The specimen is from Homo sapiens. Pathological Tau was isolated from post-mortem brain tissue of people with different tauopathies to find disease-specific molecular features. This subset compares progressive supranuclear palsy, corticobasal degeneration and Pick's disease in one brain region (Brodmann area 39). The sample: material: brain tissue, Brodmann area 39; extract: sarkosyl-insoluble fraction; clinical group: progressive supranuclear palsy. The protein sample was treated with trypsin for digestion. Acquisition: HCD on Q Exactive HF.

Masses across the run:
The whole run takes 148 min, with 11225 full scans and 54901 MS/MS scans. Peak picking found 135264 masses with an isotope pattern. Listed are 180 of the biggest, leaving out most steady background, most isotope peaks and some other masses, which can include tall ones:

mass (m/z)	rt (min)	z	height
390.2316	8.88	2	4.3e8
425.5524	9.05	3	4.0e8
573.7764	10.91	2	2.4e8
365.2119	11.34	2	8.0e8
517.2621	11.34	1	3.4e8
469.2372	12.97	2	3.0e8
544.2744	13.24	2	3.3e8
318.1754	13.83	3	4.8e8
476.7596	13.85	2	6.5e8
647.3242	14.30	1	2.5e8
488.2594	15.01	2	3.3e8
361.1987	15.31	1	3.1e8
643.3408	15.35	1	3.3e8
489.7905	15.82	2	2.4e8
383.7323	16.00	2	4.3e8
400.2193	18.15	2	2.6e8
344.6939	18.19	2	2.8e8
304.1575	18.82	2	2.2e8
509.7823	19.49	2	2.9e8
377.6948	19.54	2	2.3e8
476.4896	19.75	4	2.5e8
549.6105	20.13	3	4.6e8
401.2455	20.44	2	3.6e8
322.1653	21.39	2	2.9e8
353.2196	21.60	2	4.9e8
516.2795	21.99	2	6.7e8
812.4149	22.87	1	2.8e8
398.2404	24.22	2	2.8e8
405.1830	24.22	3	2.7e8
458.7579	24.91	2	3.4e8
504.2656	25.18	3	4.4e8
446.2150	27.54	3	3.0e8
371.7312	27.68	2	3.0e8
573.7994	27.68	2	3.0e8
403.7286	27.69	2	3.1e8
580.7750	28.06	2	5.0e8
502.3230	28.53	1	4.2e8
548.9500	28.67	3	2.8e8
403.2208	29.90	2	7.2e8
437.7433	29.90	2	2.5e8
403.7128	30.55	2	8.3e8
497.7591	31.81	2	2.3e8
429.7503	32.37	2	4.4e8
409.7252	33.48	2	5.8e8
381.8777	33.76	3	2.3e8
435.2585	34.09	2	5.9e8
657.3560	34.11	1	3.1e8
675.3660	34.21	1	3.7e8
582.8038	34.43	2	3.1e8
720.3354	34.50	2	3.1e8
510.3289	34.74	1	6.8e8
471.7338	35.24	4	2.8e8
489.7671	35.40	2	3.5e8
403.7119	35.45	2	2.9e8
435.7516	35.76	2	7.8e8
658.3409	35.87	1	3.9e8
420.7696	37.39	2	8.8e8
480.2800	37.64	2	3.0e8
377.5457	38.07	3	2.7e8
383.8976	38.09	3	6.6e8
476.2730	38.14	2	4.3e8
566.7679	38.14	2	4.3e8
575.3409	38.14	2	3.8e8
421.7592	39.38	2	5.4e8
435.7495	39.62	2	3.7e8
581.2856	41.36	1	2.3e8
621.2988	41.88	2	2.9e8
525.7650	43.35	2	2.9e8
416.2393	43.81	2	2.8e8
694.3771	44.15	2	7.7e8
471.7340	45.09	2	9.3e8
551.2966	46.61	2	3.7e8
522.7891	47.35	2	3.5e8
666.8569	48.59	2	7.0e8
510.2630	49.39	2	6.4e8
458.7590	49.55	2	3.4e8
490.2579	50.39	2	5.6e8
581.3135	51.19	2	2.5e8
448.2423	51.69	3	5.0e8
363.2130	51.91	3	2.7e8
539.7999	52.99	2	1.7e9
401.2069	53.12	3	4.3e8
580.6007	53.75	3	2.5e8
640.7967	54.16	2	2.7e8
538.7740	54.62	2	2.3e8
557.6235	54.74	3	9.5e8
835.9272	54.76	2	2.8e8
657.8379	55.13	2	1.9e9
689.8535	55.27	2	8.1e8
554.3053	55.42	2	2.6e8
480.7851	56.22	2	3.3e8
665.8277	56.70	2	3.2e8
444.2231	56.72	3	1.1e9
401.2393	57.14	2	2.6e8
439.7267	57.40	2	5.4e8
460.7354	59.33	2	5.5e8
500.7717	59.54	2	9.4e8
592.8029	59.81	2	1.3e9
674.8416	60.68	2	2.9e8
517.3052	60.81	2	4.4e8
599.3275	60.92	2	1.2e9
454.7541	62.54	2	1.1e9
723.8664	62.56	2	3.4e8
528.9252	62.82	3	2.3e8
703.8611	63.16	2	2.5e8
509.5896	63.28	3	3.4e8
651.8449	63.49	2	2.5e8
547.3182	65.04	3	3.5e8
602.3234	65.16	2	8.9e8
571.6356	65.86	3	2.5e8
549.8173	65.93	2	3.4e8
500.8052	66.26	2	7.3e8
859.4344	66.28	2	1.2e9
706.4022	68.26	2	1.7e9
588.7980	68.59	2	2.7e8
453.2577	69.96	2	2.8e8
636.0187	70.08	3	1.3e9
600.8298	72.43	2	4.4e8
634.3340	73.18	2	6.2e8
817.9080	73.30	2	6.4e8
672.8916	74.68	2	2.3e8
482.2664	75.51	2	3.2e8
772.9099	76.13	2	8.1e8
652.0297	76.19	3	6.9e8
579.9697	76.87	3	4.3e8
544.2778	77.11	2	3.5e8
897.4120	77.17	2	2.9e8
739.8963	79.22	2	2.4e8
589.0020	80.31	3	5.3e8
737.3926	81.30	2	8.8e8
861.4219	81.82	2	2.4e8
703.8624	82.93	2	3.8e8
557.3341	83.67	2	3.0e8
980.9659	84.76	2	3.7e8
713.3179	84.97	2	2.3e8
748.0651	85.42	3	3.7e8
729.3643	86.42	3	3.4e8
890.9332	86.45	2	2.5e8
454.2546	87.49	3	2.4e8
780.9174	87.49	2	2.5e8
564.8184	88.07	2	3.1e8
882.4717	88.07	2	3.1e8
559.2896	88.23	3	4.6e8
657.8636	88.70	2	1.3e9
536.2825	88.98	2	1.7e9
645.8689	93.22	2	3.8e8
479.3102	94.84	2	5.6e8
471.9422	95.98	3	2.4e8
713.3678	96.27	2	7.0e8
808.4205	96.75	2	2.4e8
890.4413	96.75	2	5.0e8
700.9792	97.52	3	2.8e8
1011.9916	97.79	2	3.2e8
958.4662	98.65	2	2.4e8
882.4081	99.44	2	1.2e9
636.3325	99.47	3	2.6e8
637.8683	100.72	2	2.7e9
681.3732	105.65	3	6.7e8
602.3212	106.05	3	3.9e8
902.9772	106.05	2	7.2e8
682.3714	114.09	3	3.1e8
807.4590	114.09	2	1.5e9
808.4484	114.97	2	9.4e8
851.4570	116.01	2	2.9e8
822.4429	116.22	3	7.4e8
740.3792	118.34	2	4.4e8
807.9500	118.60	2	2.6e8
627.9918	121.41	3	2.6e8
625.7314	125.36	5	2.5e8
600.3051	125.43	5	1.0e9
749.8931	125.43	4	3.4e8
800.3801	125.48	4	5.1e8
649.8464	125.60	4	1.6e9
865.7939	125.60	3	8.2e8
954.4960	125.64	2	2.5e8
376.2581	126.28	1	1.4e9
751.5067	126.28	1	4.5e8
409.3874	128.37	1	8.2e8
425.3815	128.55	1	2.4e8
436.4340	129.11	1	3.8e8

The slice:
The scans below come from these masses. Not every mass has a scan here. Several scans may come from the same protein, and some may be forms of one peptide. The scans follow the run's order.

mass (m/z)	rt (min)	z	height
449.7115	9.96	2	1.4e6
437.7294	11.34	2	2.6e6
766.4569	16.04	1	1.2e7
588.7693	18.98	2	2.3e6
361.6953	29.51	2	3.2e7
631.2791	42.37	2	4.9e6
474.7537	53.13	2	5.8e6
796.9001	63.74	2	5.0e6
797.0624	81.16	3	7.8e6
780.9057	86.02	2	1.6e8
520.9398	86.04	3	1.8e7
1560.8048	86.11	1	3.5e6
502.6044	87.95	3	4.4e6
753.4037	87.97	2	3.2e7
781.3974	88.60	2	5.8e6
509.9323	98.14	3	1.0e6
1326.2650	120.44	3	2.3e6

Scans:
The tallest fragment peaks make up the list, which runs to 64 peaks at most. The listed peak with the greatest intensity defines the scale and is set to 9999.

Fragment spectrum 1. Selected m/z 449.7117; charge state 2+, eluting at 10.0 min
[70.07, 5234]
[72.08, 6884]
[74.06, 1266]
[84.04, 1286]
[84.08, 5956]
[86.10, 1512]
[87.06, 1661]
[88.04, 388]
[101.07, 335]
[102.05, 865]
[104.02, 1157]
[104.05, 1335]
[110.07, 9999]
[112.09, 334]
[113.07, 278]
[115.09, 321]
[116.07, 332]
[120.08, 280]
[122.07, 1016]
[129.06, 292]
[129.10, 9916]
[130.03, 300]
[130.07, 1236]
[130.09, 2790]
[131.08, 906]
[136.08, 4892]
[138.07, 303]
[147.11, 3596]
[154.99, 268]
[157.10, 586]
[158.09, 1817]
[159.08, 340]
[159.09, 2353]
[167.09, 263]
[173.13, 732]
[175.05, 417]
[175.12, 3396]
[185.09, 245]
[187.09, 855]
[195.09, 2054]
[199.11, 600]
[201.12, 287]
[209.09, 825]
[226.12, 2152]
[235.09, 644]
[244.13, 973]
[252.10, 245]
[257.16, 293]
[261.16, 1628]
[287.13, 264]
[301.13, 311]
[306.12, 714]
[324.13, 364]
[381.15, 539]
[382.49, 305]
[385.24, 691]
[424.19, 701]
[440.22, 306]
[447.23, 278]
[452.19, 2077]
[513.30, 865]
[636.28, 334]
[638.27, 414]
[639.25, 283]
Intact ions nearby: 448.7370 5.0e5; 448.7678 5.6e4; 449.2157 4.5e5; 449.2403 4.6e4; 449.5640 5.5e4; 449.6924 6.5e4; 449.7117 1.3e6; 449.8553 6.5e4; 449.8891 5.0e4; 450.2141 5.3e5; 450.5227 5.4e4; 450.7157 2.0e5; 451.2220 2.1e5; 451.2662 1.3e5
Likeliest peptide: HGEGAWNK
Reliability: firm, 99%
Ions assigned: y1 (147.11) | y2 (261.16) | y3 (447.23) | b2 (195.09) | b3 (324.13) | b4 (381.15) | b5 (452.19) | b6 (638.27) | y1-H2O (129.10) | y1-NH3 (130.09) | y2-NH3 (244.13) | b3-H2O (306.12) | a2 (167.09) | a5 (424.19) | imm. E-H2O (84.04) | imm. K-NH3 (84.08) | imm. N (87.06) | imm. E (102.05) | imm. H (110.07) | imm. W (159.09)

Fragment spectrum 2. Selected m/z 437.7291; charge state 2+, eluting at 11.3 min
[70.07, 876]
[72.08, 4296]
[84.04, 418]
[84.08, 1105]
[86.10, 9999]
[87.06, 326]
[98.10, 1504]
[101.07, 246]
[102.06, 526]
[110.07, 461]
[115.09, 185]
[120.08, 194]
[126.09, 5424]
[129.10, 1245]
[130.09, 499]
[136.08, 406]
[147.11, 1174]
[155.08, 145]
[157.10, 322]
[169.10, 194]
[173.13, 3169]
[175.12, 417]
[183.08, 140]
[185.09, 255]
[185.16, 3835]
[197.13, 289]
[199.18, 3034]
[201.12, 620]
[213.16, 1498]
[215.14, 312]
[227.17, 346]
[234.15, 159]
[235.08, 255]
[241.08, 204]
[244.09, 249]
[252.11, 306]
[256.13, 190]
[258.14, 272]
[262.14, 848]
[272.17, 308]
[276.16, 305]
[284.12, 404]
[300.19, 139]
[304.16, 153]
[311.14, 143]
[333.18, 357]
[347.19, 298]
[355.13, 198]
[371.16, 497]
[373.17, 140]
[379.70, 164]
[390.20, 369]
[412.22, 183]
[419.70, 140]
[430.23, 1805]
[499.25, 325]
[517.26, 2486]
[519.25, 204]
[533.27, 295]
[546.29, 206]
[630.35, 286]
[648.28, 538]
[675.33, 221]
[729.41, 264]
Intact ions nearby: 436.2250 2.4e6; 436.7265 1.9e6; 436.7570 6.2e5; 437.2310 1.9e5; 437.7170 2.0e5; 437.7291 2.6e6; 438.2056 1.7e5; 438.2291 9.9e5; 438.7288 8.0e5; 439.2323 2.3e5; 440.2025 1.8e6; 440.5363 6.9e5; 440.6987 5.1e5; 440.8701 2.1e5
Likeliest peptide: LIEENEK
Reliability: good, 95%
Ions assigned: y1 (147.11) | y2 (276.16) | y3 (390.20) | y5 (648.28) | b2 (227.17) | y1-H2O (129.10) | y1-NH3 (130.09) | y2-H2O (258.14) | y3-NH3 (373.17) | a2 (199.18) | imm. E-H2O (84.04) | imm. K-NH3 (84.08) | imm. L/I (86.10) | imm. N (87.06) | imm. E (102.06)

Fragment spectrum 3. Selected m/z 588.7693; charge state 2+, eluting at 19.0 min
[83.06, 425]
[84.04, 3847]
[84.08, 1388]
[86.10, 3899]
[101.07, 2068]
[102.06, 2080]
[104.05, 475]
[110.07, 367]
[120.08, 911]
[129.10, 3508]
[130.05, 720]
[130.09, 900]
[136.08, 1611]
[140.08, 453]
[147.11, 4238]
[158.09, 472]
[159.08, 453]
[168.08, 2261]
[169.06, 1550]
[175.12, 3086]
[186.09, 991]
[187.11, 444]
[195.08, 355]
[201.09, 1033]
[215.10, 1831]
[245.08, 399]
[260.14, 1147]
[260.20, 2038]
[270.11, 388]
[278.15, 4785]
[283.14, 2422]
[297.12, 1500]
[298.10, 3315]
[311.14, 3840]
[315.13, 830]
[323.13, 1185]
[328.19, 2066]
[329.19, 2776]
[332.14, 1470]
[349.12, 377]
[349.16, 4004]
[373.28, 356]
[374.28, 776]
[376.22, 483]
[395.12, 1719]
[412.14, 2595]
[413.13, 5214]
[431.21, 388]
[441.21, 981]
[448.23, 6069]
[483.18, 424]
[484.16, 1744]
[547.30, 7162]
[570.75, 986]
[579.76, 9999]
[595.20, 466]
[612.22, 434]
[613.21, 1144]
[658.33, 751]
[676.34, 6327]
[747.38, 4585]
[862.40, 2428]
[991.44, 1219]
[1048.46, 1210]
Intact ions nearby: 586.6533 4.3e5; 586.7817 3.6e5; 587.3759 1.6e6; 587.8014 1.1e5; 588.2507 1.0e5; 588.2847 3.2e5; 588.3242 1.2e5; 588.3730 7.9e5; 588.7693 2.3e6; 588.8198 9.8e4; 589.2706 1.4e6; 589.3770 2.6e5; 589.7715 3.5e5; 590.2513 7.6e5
Likeliest peptide: QGEDAEVVC(+71.04)R
Reliability: good, 90%
Ions assigned: y1 (175.12) | y2 (349.16) | y3 (448.23) | y4 (547.30) | y5 (676.34) | y6 (747.38) | y7 (862.40) | y8 (991.44) | y9 (1048.46) | b2 (186.09) | b3 (315.13) | y2-NH3 (332.14) | y3-NH3 (431.21) | y5-H2O (658.33) | b2-H2O (168.08) | b2-NH3 (169.06) | b3-H2O (297.12) | b3-NH3 (298.10) | b4-H2O (412.14) | b4-NH3 (413.13) | b5-H2O (483.18) | b5-NH3 (484.16) | b6-H2O (612.22) | b6-NH3 (613.21) | a1 (101.07) | a2 (158.09) | precursor-H2O^2 (579.76) | int(AE) (201.09) | int(ED) (245.08) | int(EVV) (328.19) | imm. E-H2O (84.04) | imm. E (102.06)

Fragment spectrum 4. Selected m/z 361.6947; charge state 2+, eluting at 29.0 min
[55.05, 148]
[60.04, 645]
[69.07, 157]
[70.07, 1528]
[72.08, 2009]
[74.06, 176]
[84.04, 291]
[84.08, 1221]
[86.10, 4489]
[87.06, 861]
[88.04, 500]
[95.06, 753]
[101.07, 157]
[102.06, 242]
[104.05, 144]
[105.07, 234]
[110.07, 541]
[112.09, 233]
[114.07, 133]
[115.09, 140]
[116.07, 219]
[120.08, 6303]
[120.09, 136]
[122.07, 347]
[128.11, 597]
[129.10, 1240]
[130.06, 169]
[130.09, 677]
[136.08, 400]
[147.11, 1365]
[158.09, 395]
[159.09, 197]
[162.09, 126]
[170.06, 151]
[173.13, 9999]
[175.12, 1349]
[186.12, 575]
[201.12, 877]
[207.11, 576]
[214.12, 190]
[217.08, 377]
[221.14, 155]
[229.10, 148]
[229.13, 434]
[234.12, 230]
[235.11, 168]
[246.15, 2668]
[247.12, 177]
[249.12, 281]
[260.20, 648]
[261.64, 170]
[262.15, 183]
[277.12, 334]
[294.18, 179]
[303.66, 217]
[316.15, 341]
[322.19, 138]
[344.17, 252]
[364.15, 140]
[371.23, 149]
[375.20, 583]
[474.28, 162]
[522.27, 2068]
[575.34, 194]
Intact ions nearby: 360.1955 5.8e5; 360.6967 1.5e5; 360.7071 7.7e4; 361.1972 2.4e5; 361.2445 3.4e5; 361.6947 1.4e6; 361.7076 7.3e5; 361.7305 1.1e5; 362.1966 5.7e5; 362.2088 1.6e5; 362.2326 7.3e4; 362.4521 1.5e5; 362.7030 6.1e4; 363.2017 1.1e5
Likeliest peptide: unassigned

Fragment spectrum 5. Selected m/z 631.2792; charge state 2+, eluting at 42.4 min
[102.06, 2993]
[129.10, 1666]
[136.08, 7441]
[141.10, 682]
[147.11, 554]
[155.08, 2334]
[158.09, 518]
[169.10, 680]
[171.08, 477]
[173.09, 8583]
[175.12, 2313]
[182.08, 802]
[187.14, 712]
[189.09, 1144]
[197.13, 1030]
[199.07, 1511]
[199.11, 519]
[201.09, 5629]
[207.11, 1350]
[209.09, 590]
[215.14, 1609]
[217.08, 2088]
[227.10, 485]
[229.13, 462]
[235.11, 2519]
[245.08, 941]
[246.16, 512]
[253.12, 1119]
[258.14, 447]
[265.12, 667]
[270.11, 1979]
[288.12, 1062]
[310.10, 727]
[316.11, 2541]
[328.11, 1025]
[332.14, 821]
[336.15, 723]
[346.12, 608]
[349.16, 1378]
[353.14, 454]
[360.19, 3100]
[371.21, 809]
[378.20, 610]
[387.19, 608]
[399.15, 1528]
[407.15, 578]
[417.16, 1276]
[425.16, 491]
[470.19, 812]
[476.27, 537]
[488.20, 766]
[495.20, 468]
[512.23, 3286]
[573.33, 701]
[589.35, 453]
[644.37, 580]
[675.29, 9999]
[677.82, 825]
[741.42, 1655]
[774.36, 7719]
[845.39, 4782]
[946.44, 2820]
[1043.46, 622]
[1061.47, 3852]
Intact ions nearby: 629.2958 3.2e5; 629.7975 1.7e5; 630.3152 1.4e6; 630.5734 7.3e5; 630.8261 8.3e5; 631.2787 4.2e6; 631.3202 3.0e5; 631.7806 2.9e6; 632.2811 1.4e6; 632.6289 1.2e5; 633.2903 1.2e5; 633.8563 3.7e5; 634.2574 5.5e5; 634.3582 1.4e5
Likeliest peptide: AEDTAVYYCAR
Reliability: firm, 99%
Ions assigned: y1 (175.12) | y2 (246.16) | y3 (349.16) | y4 (512.23) | y5 (675.29) | y6 (774.36) | y7 (845.39) | y8 (946.44) | y9 (1061.47) | b2 (201.09) | b3 (316.11) | b4 (417.16) | b5 (488.20) | y1-NH3 (158.09) | y2-NH3 (229.13) | y3-NH3 (332.14) | y4-NH3 (495.20) | y9-H2O (1043.46) | b4-H2O (399.15) | b5-H2O (470.19) | a2 (173.09) | a3 (288.12) | int(DT-CO) (189.09) | int(DT-H2O) (199.07) | int(DT) (217.08) | int(ED) (245.08) | int(DTAV) (387.19) | imm. E (102.06) | imm. Y (136.08)

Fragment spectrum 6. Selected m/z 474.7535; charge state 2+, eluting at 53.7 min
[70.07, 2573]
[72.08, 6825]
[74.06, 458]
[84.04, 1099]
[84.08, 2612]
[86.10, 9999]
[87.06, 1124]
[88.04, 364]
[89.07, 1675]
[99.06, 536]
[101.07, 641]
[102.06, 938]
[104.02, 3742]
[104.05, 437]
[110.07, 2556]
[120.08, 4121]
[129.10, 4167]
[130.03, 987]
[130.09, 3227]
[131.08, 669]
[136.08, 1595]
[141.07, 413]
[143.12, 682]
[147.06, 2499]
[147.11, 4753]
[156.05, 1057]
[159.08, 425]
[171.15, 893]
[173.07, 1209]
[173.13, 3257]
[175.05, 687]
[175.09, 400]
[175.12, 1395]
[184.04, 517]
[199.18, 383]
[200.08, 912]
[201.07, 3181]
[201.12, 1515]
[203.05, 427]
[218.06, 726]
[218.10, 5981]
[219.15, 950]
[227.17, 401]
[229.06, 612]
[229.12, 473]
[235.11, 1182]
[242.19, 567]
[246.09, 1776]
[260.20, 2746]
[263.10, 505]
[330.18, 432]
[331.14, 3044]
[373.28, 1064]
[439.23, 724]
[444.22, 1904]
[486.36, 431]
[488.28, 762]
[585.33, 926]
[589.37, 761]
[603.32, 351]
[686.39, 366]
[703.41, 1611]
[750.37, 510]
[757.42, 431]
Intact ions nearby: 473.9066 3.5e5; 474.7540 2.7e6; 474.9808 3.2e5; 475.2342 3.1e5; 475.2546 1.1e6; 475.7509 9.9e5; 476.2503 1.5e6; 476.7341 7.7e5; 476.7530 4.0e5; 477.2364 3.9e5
Likeliest peptide: AC(+71.04)NCLLLK
Reliability: good, 90%
Ions assigned: y1 (147.11) | y2 (260.20) | y3 (373.28) | y4 (486.36) | y5 (589.37) | y6 (703.41) | y7^2 (439.23) | b2 (246.09) | y1-H2O (129.10) | y1-NH3 (130.09) | y2-H2O (242.19) | y6-NH3 (686.39) | a2 (218.10) | int(CLL) (330.18) | int(NCL) (331.14) | int(NCLL) (444.22) | imm. K-NH3 (84.08) | imm. L/I (86.10) | imm. N (87.06)

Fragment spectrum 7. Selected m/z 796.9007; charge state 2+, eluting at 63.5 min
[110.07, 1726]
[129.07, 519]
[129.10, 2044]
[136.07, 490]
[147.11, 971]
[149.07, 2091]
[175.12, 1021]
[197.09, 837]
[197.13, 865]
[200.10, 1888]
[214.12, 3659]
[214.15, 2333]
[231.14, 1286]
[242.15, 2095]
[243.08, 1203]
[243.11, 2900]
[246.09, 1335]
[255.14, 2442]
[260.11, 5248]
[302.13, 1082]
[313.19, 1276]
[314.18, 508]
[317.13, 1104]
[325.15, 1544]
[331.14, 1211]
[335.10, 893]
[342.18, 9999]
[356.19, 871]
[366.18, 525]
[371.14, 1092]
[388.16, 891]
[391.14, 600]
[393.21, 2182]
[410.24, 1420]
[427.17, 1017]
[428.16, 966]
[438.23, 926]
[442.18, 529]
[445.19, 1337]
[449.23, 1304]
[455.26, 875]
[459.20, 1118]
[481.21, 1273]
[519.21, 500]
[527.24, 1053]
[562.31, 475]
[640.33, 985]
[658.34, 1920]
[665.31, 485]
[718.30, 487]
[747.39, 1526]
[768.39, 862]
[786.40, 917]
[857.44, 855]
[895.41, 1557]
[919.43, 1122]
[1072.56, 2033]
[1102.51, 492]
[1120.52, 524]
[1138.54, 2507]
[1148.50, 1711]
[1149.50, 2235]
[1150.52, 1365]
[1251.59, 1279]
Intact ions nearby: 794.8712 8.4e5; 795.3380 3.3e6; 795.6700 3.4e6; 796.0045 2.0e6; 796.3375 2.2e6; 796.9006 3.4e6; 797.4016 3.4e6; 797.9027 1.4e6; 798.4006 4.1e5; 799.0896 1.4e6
Likeliest peptide: VNQIGSVTEAIQAC(+31.99)K
Reliability: speculative, 35%
Ions assigned: y1 (147.11) | y4 (481.21) | y8 (895.41) | y11 (1138.54) | b2 (214.12) | b3 (342.18) | b4 (455.26) | y1-H2O (129.10) | y11-H2O (1120.52) | b2-NH3 (197.09) | b3-NH3 (325.15) | b4-NH3 (438.23) | a3 (314.18) | int(TEA) (302.13) | int(AIQ) (313.19) | int(QAC(+31.99)) (335.10) | int(NQI) (356.19)

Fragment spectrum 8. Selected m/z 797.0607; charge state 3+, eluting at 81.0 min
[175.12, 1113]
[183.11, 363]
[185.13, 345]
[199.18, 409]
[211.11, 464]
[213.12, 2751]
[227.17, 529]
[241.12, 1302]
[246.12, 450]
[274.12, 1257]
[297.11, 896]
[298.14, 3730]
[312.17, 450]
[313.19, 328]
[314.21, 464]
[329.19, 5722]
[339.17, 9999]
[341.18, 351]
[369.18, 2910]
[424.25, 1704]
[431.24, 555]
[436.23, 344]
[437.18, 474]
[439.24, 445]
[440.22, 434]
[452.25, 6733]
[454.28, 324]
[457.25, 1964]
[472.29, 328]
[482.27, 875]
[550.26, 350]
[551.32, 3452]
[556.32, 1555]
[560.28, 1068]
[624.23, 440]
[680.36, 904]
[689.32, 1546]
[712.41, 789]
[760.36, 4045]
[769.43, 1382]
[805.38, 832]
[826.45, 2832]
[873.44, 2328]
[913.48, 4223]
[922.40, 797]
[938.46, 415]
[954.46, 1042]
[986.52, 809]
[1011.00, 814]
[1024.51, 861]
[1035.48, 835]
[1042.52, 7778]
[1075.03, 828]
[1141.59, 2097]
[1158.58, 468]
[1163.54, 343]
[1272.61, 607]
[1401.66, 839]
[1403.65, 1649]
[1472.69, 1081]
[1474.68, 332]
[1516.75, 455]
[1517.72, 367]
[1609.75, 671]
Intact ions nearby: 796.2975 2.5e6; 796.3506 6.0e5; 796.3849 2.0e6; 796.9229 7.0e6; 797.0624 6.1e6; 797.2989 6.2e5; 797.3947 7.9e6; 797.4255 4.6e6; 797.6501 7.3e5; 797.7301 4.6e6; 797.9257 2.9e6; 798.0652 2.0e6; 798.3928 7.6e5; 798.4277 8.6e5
Likeliest peptide: no confident match

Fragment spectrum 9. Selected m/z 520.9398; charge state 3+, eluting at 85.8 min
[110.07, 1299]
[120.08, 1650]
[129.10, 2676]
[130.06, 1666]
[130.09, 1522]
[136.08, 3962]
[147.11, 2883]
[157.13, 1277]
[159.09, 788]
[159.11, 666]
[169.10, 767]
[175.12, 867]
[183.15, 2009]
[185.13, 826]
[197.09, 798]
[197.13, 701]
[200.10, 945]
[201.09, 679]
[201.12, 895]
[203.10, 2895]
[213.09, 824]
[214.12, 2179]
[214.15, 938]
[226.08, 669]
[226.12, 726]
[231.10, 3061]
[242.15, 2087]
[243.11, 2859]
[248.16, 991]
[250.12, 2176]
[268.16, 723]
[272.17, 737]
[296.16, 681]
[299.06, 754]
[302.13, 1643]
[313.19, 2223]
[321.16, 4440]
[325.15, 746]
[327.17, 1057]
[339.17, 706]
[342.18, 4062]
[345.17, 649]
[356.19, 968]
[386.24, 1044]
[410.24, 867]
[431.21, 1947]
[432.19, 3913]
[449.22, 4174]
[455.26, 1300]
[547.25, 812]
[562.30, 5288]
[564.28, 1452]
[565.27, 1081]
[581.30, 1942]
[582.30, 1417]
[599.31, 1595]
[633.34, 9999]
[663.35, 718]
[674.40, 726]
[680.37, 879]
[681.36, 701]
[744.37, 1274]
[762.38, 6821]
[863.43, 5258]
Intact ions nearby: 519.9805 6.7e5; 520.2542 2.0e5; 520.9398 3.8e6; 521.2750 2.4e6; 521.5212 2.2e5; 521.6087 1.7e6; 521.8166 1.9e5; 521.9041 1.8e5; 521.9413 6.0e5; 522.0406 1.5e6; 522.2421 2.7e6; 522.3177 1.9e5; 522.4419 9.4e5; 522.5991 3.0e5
Likeliest peptide: VNQIGSVTEAIQACK
Reliability: firm, 99%
Ions assigned: y1 (147.11) | y2 (250.12) | y3 (321.16) | y4 (449.22) | y5 (562.30) | y6 (633.34) | y7 (762.38) | y8 (863.43) | b2 (214.12) | b3 (342.18) | b4 (455.26) | b6 (599.31) | y1-H2O (129.10) | y1-NH3 (130.09) | y4-H2O (431.21) | y4-NH3 (432.19) | y7-H2O (744.37) | b2-NH3 (197.09) | b3-NH3 (325.15) | b6-H2O (581.30) | b7-H2O (680.37) | b7-NH3 (681.36) | int(AI-CO) (157.13) | int(AI) (185.13) | int(QA) (200.10) | int(EA) (201.09) | int(VT) (201.12) | int(TE-CO) (203.10) | int(TE-H2O) (213.09) | int(QI-CO) (214.15) | int(TE) (231.10) | int(QI) (242.15) | int(NQ) (243.11) | int(TEA) (302.13) | int(AIQ) (313.19) | int(GSVT) (345.17) | int(NQI) (356.19)

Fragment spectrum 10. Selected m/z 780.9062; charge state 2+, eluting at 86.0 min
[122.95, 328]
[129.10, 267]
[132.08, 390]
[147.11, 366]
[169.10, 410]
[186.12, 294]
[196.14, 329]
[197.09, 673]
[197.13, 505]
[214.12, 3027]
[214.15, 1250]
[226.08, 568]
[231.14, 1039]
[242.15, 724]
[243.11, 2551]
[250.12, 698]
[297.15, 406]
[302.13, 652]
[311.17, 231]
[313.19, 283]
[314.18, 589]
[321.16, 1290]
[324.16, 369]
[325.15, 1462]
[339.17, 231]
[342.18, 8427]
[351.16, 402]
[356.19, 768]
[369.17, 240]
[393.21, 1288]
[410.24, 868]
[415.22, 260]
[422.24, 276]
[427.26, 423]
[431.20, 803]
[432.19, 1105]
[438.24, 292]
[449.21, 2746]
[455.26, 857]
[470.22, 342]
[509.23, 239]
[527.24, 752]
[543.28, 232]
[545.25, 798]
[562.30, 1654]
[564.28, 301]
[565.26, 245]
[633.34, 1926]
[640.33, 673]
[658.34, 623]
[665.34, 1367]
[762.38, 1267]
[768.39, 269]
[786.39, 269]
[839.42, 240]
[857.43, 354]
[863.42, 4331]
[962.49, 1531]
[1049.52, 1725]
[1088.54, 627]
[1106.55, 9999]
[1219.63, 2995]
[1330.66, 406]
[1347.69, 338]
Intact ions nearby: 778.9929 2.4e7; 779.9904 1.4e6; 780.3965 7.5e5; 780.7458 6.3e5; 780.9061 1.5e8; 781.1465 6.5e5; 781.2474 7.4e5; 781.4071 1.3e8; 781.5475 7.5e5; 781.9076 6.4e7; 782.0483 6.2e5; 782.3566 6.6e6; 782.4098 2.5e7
The same neutral mass as scan 9, at another charge and at about the same time. Recurring here: scan 9's y1, y2, y3, y4, y5, y6, y7 and y8.
Likeliest peptide: VNQIGSVTEAIQACK
Reliability: firm, 99%
Ions assigned: y1 (147.11) | y2 (250.12) | y3 (321.16) | y4 (449.21) | y5 (562.30) | y6 (633.34) | y7 (762.38) | y8 (863.42) | y9 (962.49) | y10 (1049.52) | y11 (1106.55) | y12 (1219.63) | y13 (1347.69) | b2 (214.12) | b3 (342.18) | b4 (455.26) | y1-H2O (129.10) | y4-H2O (431.20) | y4-NH3 (432.19) | y11-H2O (1088.54) | y13-NH3 (1330.66) | y13-H2O^2 (665.34) | b2-NH3 (197.09) | b3-H2O (324.16) | b3-NH3 (325.15) | a2 (186.12) | a3 (314.18) | a4 (427.26) | int(QI-CO) (214.15) | int(QI) (242.15) | int(NQ) (243.11) | int(TEA) (302.13) | int(AIQ) (313.19) | int(NQI) (356.19) | int(TEAI) (415.22)

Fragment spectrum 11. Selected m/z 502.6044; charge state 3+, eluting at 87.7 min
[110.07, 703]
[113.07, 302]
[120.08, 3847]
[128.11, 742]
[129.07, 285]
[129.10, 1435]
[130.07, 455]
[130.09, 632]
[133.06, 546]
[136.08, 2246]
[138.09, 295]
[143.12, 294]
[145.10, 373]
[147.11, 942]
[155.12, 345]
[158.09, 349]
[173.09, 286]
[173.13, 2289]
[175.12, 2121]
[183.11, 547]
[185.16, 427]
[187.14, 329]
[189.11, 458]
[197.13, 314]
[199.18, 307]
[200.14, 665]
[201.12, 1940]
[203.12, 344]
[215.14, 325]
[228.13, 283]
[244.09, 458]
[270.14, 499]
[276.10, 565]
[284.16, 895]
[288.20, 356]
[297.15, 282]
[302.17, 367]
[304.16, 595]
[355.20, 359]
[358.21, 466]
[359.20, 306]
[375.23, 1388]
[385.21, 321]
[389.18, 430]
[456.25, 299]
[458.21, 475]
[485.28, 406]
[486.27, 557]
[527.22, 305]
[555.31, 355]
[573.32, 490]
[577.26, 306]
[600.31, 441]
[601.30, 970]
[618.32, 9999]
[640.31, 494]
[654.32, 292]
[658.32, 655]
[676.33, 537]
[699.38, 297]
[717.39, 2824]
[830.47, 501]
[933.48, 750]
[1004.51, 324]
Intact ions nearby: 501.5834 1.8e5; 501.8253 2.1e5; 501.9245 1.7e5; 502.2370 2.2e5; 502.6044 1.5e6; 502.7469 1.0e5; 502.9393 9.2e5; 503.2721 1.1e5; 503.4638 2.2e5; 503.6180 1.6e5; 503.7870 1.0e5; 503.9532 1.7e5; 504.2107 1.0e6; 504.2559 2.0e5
Likeliest peptide: VTSLTACLVDQSLR
Reliability: firm, 99%
Ions assigned: y1 (175.12) | y2 (288.20) | y3 (375.23) | y5 (618.32) | y6 (717.39) | y6^2 (359.20) | y7 (830.47) | y8 (933.48) | y9 (1004.51) | b2 (201.12) | b6 (573.32) | b7 (676.33) | y1-NH3 (158.09) | y3-NH3 (358.21) | y4-H2O (485.28) | y4-NH3 (486.27) | y5-H2O (600.31) | y5-NH3 (601.30) | y6-H2O (699.38) | b2-H2O (183.11) | b3-H2O (270.14) | b6-H2O (555.31) | b7-H2O (658.32) | a2 (173.13) | int(TA-CO) (145.10) | int(TA) (173.09) | int(LT-CO) (187.14) | int(LT-H2O) (197.13) | int(LT) (215.14) | int(DQ) (244.09) | int(TAC) (276.10) | int(TSL-H2O) (284.16) | int(TSL) (302.17) | int(LTAC) (389.18) | int(LVDQ) (456.25)

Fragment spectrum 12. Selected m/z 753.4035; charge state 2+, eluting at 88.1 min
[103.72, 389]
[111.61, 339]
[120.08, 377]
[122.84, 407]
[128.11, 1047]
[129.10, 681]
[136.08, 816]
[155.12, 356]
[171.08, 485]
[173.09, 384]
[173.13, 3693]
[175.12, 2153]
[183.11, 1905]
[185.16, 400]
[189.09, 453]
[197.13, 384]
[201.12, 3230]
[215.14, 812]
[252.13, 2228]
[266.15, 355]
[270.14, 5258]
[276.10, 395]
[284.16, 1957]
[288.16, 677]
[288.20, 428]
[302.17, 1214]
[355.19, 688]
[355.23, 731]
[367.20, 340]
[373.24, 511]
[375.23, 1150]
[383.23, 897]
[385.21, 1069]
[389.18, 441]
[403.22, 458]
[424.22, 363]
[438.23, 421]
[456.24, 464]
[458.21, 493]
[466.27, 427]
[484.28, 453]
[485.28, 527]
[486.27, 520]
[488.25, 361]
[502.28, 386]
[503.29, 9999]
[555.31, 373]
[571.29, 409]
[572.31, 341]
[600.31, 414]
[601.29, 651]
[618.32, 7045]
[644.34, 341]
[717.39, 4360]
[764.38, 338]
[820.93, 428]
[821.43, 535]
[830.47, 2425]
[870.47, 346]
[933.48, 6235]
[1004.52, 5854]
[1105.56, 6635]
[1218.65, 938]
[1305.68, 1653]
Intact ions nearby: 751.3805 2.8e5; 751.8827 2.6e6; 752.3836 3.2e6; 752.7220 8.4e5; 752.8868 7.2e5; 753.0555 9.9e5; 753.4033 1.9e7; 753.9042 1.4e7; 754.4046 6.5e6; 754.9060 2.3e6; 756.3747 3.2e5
Same neutral mass as scan 11, at another charge and at about the same time. Recurring here: scan 11's y1, y2, y3, y5, y6, y7, y8 and y9.
Likeliest peptide: VTSLTACLVDQSLR
Reliability: firm, 99%
Ions assigned: y1 (175.12) | y2 (288.20) | y3 (375.23) | y4 (503.29) | y5 (618.32) | y6 (717.39) | y7 (830.47) | y8 (933.48) | y9 (1004.52) | y10 (1105.56) | y11 (1218.65) | y12 (1305.68) | b2 (201.12) | b3 (288.16) | b5 (502.28) | y4-H2O (485.28) | y4-NH3 (486.27) | y5-H2O (600.31) | y5-NH3 (601.29) | y12-H2O^2 (644.34) | b2-H2O (183.11) | b3-H2O (270.14) | b4-H2O (383.23) | b5-H2O (484.28) | b6-H2O (555.31) | b9-H2O (870.47) | a2 (173.13) | int(TS-H2O) (171.08) | int(TA) (173.09) | int(TS) (189.09) | int(LT-H2O) (197.13) | int(LT) (215.14) | int(TAC) (276.10) | int(TSL-H2O) (284.16) | int(TSL) (302.17) | int(LTAC) (389.18) | int(TSLT) (403.22) | int(LVDQ) (456.24)

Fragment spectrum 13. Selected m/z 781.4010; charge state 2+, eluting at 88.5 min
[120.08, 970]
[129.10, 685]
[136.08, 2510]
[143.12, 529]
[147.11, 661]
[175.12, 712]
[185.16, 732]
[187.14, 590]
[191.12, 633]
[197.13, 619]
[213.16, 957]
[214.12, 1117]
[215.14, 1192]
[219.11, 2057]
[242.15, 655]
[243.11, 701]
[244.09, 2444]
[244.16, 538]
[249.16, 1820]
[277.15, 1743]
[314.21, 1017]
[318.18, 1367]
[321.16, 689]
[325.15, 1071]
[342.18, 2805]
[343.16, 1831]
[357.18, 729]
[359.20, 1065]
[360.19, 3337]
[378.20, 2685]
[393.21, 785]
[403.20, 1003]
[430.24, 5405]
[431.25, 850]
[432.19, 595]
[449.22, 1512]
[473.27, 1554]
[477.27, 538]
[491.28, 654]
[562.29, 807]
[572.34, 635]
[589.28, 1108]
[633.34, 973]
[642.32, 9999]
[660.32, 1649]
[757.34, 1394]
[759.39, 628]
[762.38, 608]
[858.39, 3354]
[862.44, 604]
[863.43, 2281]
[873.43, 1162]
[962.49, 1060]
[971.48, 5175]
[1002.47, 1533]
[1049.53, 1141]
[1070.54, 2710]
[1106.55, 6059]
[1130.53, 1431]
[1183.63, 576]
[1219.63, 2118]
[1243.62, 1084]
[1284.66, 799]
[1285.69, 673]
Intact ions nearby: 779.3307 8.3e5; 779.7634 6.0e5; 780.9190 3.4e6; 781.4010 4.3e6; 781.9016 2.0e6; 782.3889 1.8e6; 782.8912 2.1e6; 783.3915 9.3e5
Likeliest peptide: VNQIGSVTEAIQACK isolated at M+1
Reliability: fair, 65%
Other possibilities: VN(+0.98)QIGSVTEAIQACK, speculative, 15%; VNQ(+0.98)IGSVTEAIQACK, speculative, 10%
Ions assigned (first sequence): y1 (147.11) | y3 (321.16) | y4 (449.22) | y6 (633.34) | y7 (762.38) | y8 (863.43) | y9 (962.49) | y10 (1049.53) | y11 (1106.55) | y12 (1219.63) | b2 (214.12) | b3 (342.18) | y1-H2O (129.10) | y4-NH3 (432.19) | b3-NH3 (325.15)

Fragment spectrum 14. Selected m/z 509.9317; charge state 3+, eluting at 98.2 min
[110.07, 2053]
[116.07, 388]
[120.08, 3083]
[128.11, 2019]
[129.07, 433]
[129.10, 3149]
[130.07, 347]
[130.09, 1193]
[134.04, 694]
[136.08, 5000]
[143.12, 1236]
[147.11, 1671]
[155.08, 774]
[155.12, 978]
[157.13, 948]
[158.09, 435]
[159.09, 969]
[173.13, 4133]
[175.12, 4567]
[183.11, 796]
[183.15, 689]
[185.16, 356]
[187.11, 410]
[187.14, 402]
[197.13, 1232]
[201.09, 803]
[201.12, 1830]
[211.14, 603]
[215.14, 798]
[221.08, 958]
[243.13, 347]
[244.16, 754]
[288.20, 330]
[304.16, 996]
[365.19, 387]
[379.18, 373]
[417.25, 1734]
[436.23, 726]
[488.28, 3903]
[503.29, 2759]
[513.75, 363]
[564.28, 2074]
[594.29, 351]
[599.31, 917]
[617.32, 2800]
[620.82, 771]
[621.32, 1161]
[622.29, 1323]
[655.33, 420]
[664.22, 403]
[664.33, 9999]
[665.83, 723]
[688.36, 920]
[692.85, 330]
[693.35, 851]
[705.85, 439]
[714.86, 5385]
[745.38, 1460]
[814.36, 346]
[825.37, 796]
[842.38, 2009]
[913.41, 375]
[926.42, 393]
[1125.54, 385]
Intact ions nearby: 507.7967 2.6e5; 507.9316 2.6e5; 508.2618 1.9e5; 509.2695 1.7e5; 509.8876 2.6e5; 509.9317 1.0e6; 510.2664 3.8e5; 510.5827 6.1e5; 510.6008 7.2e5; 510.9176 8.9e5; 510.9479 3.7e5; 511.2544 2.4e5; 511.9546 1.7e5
Against scan 12, this peptide measures about 21.98 Da heavier. Shared peaks include scan 12's b2, y1, y2 and y4.
Likeliest peptide: VTSLTACLVDQSLR with a sodium ion in place of a proton (+21.982 Da) (unlocalised)
Reliability: good, 90%
Ions assigned: y1 (175.12) | y2 (288.20) | y4 (503.29) | y9^2 (513.75) | y10^2 (564.28) | y11^2 (620.82) | y12^2 (664.33) | y13^2 (714.86) | b2 (201.12) | y1-NH3 (158.09) | y5-H2O (622.29) | y12-H2O^2 (655.33) | y13-H2O^2 (705.85) | b2-H2O (183.11) | a2 (173.13) | y11^2 iso1 (621.32)

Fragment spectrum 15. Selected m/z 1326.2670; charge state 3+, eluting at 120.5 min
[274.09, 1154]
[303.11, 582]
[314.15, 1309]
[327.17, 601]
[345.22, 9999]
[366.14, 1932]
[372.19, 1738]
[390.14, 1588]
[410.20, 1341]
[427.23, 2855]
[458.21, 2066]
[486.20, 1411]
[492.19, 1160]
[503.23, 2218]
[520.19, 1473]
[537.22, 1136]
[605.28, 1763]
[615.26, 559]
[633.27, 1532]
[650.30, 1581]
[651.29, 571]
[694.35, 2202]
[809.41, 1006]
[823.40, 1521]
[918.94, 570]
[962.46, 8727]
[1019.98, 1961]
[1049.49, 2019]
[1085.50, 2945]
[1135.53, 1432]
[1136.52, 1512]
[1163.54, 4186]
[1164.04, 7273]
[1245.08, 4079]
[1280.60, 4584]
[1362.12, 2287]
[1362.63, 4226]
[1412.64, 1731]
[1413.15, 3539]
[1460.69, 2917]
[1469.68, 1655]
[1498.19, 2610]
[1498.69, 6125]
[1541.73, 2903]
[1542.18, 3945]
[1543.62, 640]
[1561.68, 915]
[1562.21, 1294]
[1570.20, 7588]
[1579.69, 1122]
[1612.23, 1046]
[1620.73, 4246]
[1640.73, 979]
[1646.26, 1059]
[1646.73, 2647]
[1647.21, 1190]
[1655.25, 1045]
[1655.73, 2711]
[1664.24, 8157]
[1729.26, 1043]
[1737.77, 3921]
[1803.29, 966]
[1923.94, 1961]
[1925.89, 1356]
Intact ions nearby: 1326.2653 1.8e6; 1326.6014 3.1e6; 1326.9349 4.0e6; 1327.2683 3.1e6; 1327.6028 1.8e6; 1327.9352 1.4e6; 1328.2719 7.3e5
Likeliest peptide: LSGNMFSTGSGNTYAYGVMDSGYRPNLSPEEAYDLGR
Reliability: firm, 99%
Ions assigned: y3 (345.22) | y6 (694.35) | y7 (823.40) | y9 (1049.49) | y10 (1136.52) | y13 (1460.69) | y16^2 (918.94) | y17 (1923.94) | y17^2 (962.46) | y18^2 (1019.98) | y19^2 (1085.50) | y21^2 (1163.54) | y22^2 (1245.08) | y23^2 (1280.60) | y24^2 (1362.12) | y25^2 (1412.64) | y26^2 (1469.68) | y27^2 (1498.19) | y29^2 (1570.20) | y30^2 (1620.73) | y31^2 (1664.24) | y32^2 (1737.77) | y33^2 (1803.29) | b4 (372.19) | b5 (503.23) | b6 (650.30) | y29-NH3^2 (1561.68) | y30-NH3^2 (1612.23) | y31-H2O^2 (1655.25) | y31-NH3^2 (1655.73) | y32-NH3^2 (1729.26) | b5-NH3 (486.20) | b6-NH3 (633.27) | int(GNM) (303.11) | int(SGNM) (390.14) | y21^2 iso1 (1164.04) | y24^2 iso1 (1362.63) | y25^2 iso1 (1413.15) | y27^2 iso1 (1498.69)

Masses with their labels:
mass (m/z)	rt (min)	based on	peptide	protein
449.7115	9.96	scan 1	HGEGAWNK	BPGM
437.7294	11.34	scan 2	LIEENEK	NCAM2 (or a close relative)
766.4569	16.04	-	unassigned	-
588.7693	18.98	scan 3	QGEDAEVVC(+71.04)R	NCAM2
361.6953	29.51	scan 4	unassigned	-
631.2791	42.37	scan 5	AEDTAVYYCAR	Immunoglobulin alpha-2 heavy chain (P0DOX2) (or a close relative)
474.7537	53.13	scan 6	AC(+71.04)NCLLLK	ENO2 (or a close relative)
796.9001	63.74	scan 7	VNQIGSVTEAIQAC(+31.99)K (only a guess)	ENO2, if the peptide is right
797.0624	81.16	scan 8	unassigned	-
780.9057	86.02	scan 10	VNQIGSVTEAIQACK	ENO2
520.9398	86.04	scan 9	VNQIGSVTEAIQACK	ENO2
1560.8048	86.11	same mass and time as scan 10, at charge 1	VNQIGSVTEAIQACK	ENO2
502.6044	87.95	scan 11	VTSLTACLVDQSLR	THY1
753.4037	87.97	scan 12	VTSLTACLVDQSLR	THY1
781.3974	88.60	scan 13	VNQIGSVTEAIQACK isolated at M+1 (modification uncertain)	ENO2
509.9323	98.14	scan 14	VTSLTACLVDQSLR with a sodium ion in place of a proton (+21.982 Da) (unlocalised)	THY1
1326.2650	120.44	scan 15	LSGNMFSTGSGNTYAYGVMDSGYRPNLSPEEAYDLGR	PSMB8

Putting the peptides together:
- Scans 2 and 3: 2 peptides of Neural cell adhesion molecule 2 (NCAM2, O15394). These scans cover residues 128-137 and 250-256 of its 837 residues. 1 of the peptides could also come from a close relative.
- Scans 6, 9, 10 and 13: 2 peptides of Gamma-enolase (ENO2, P09104). These scans cover residues 336-358 of its 434 residues. 1 of the peptides could also come from a close relative. Scan 7 may belong here too.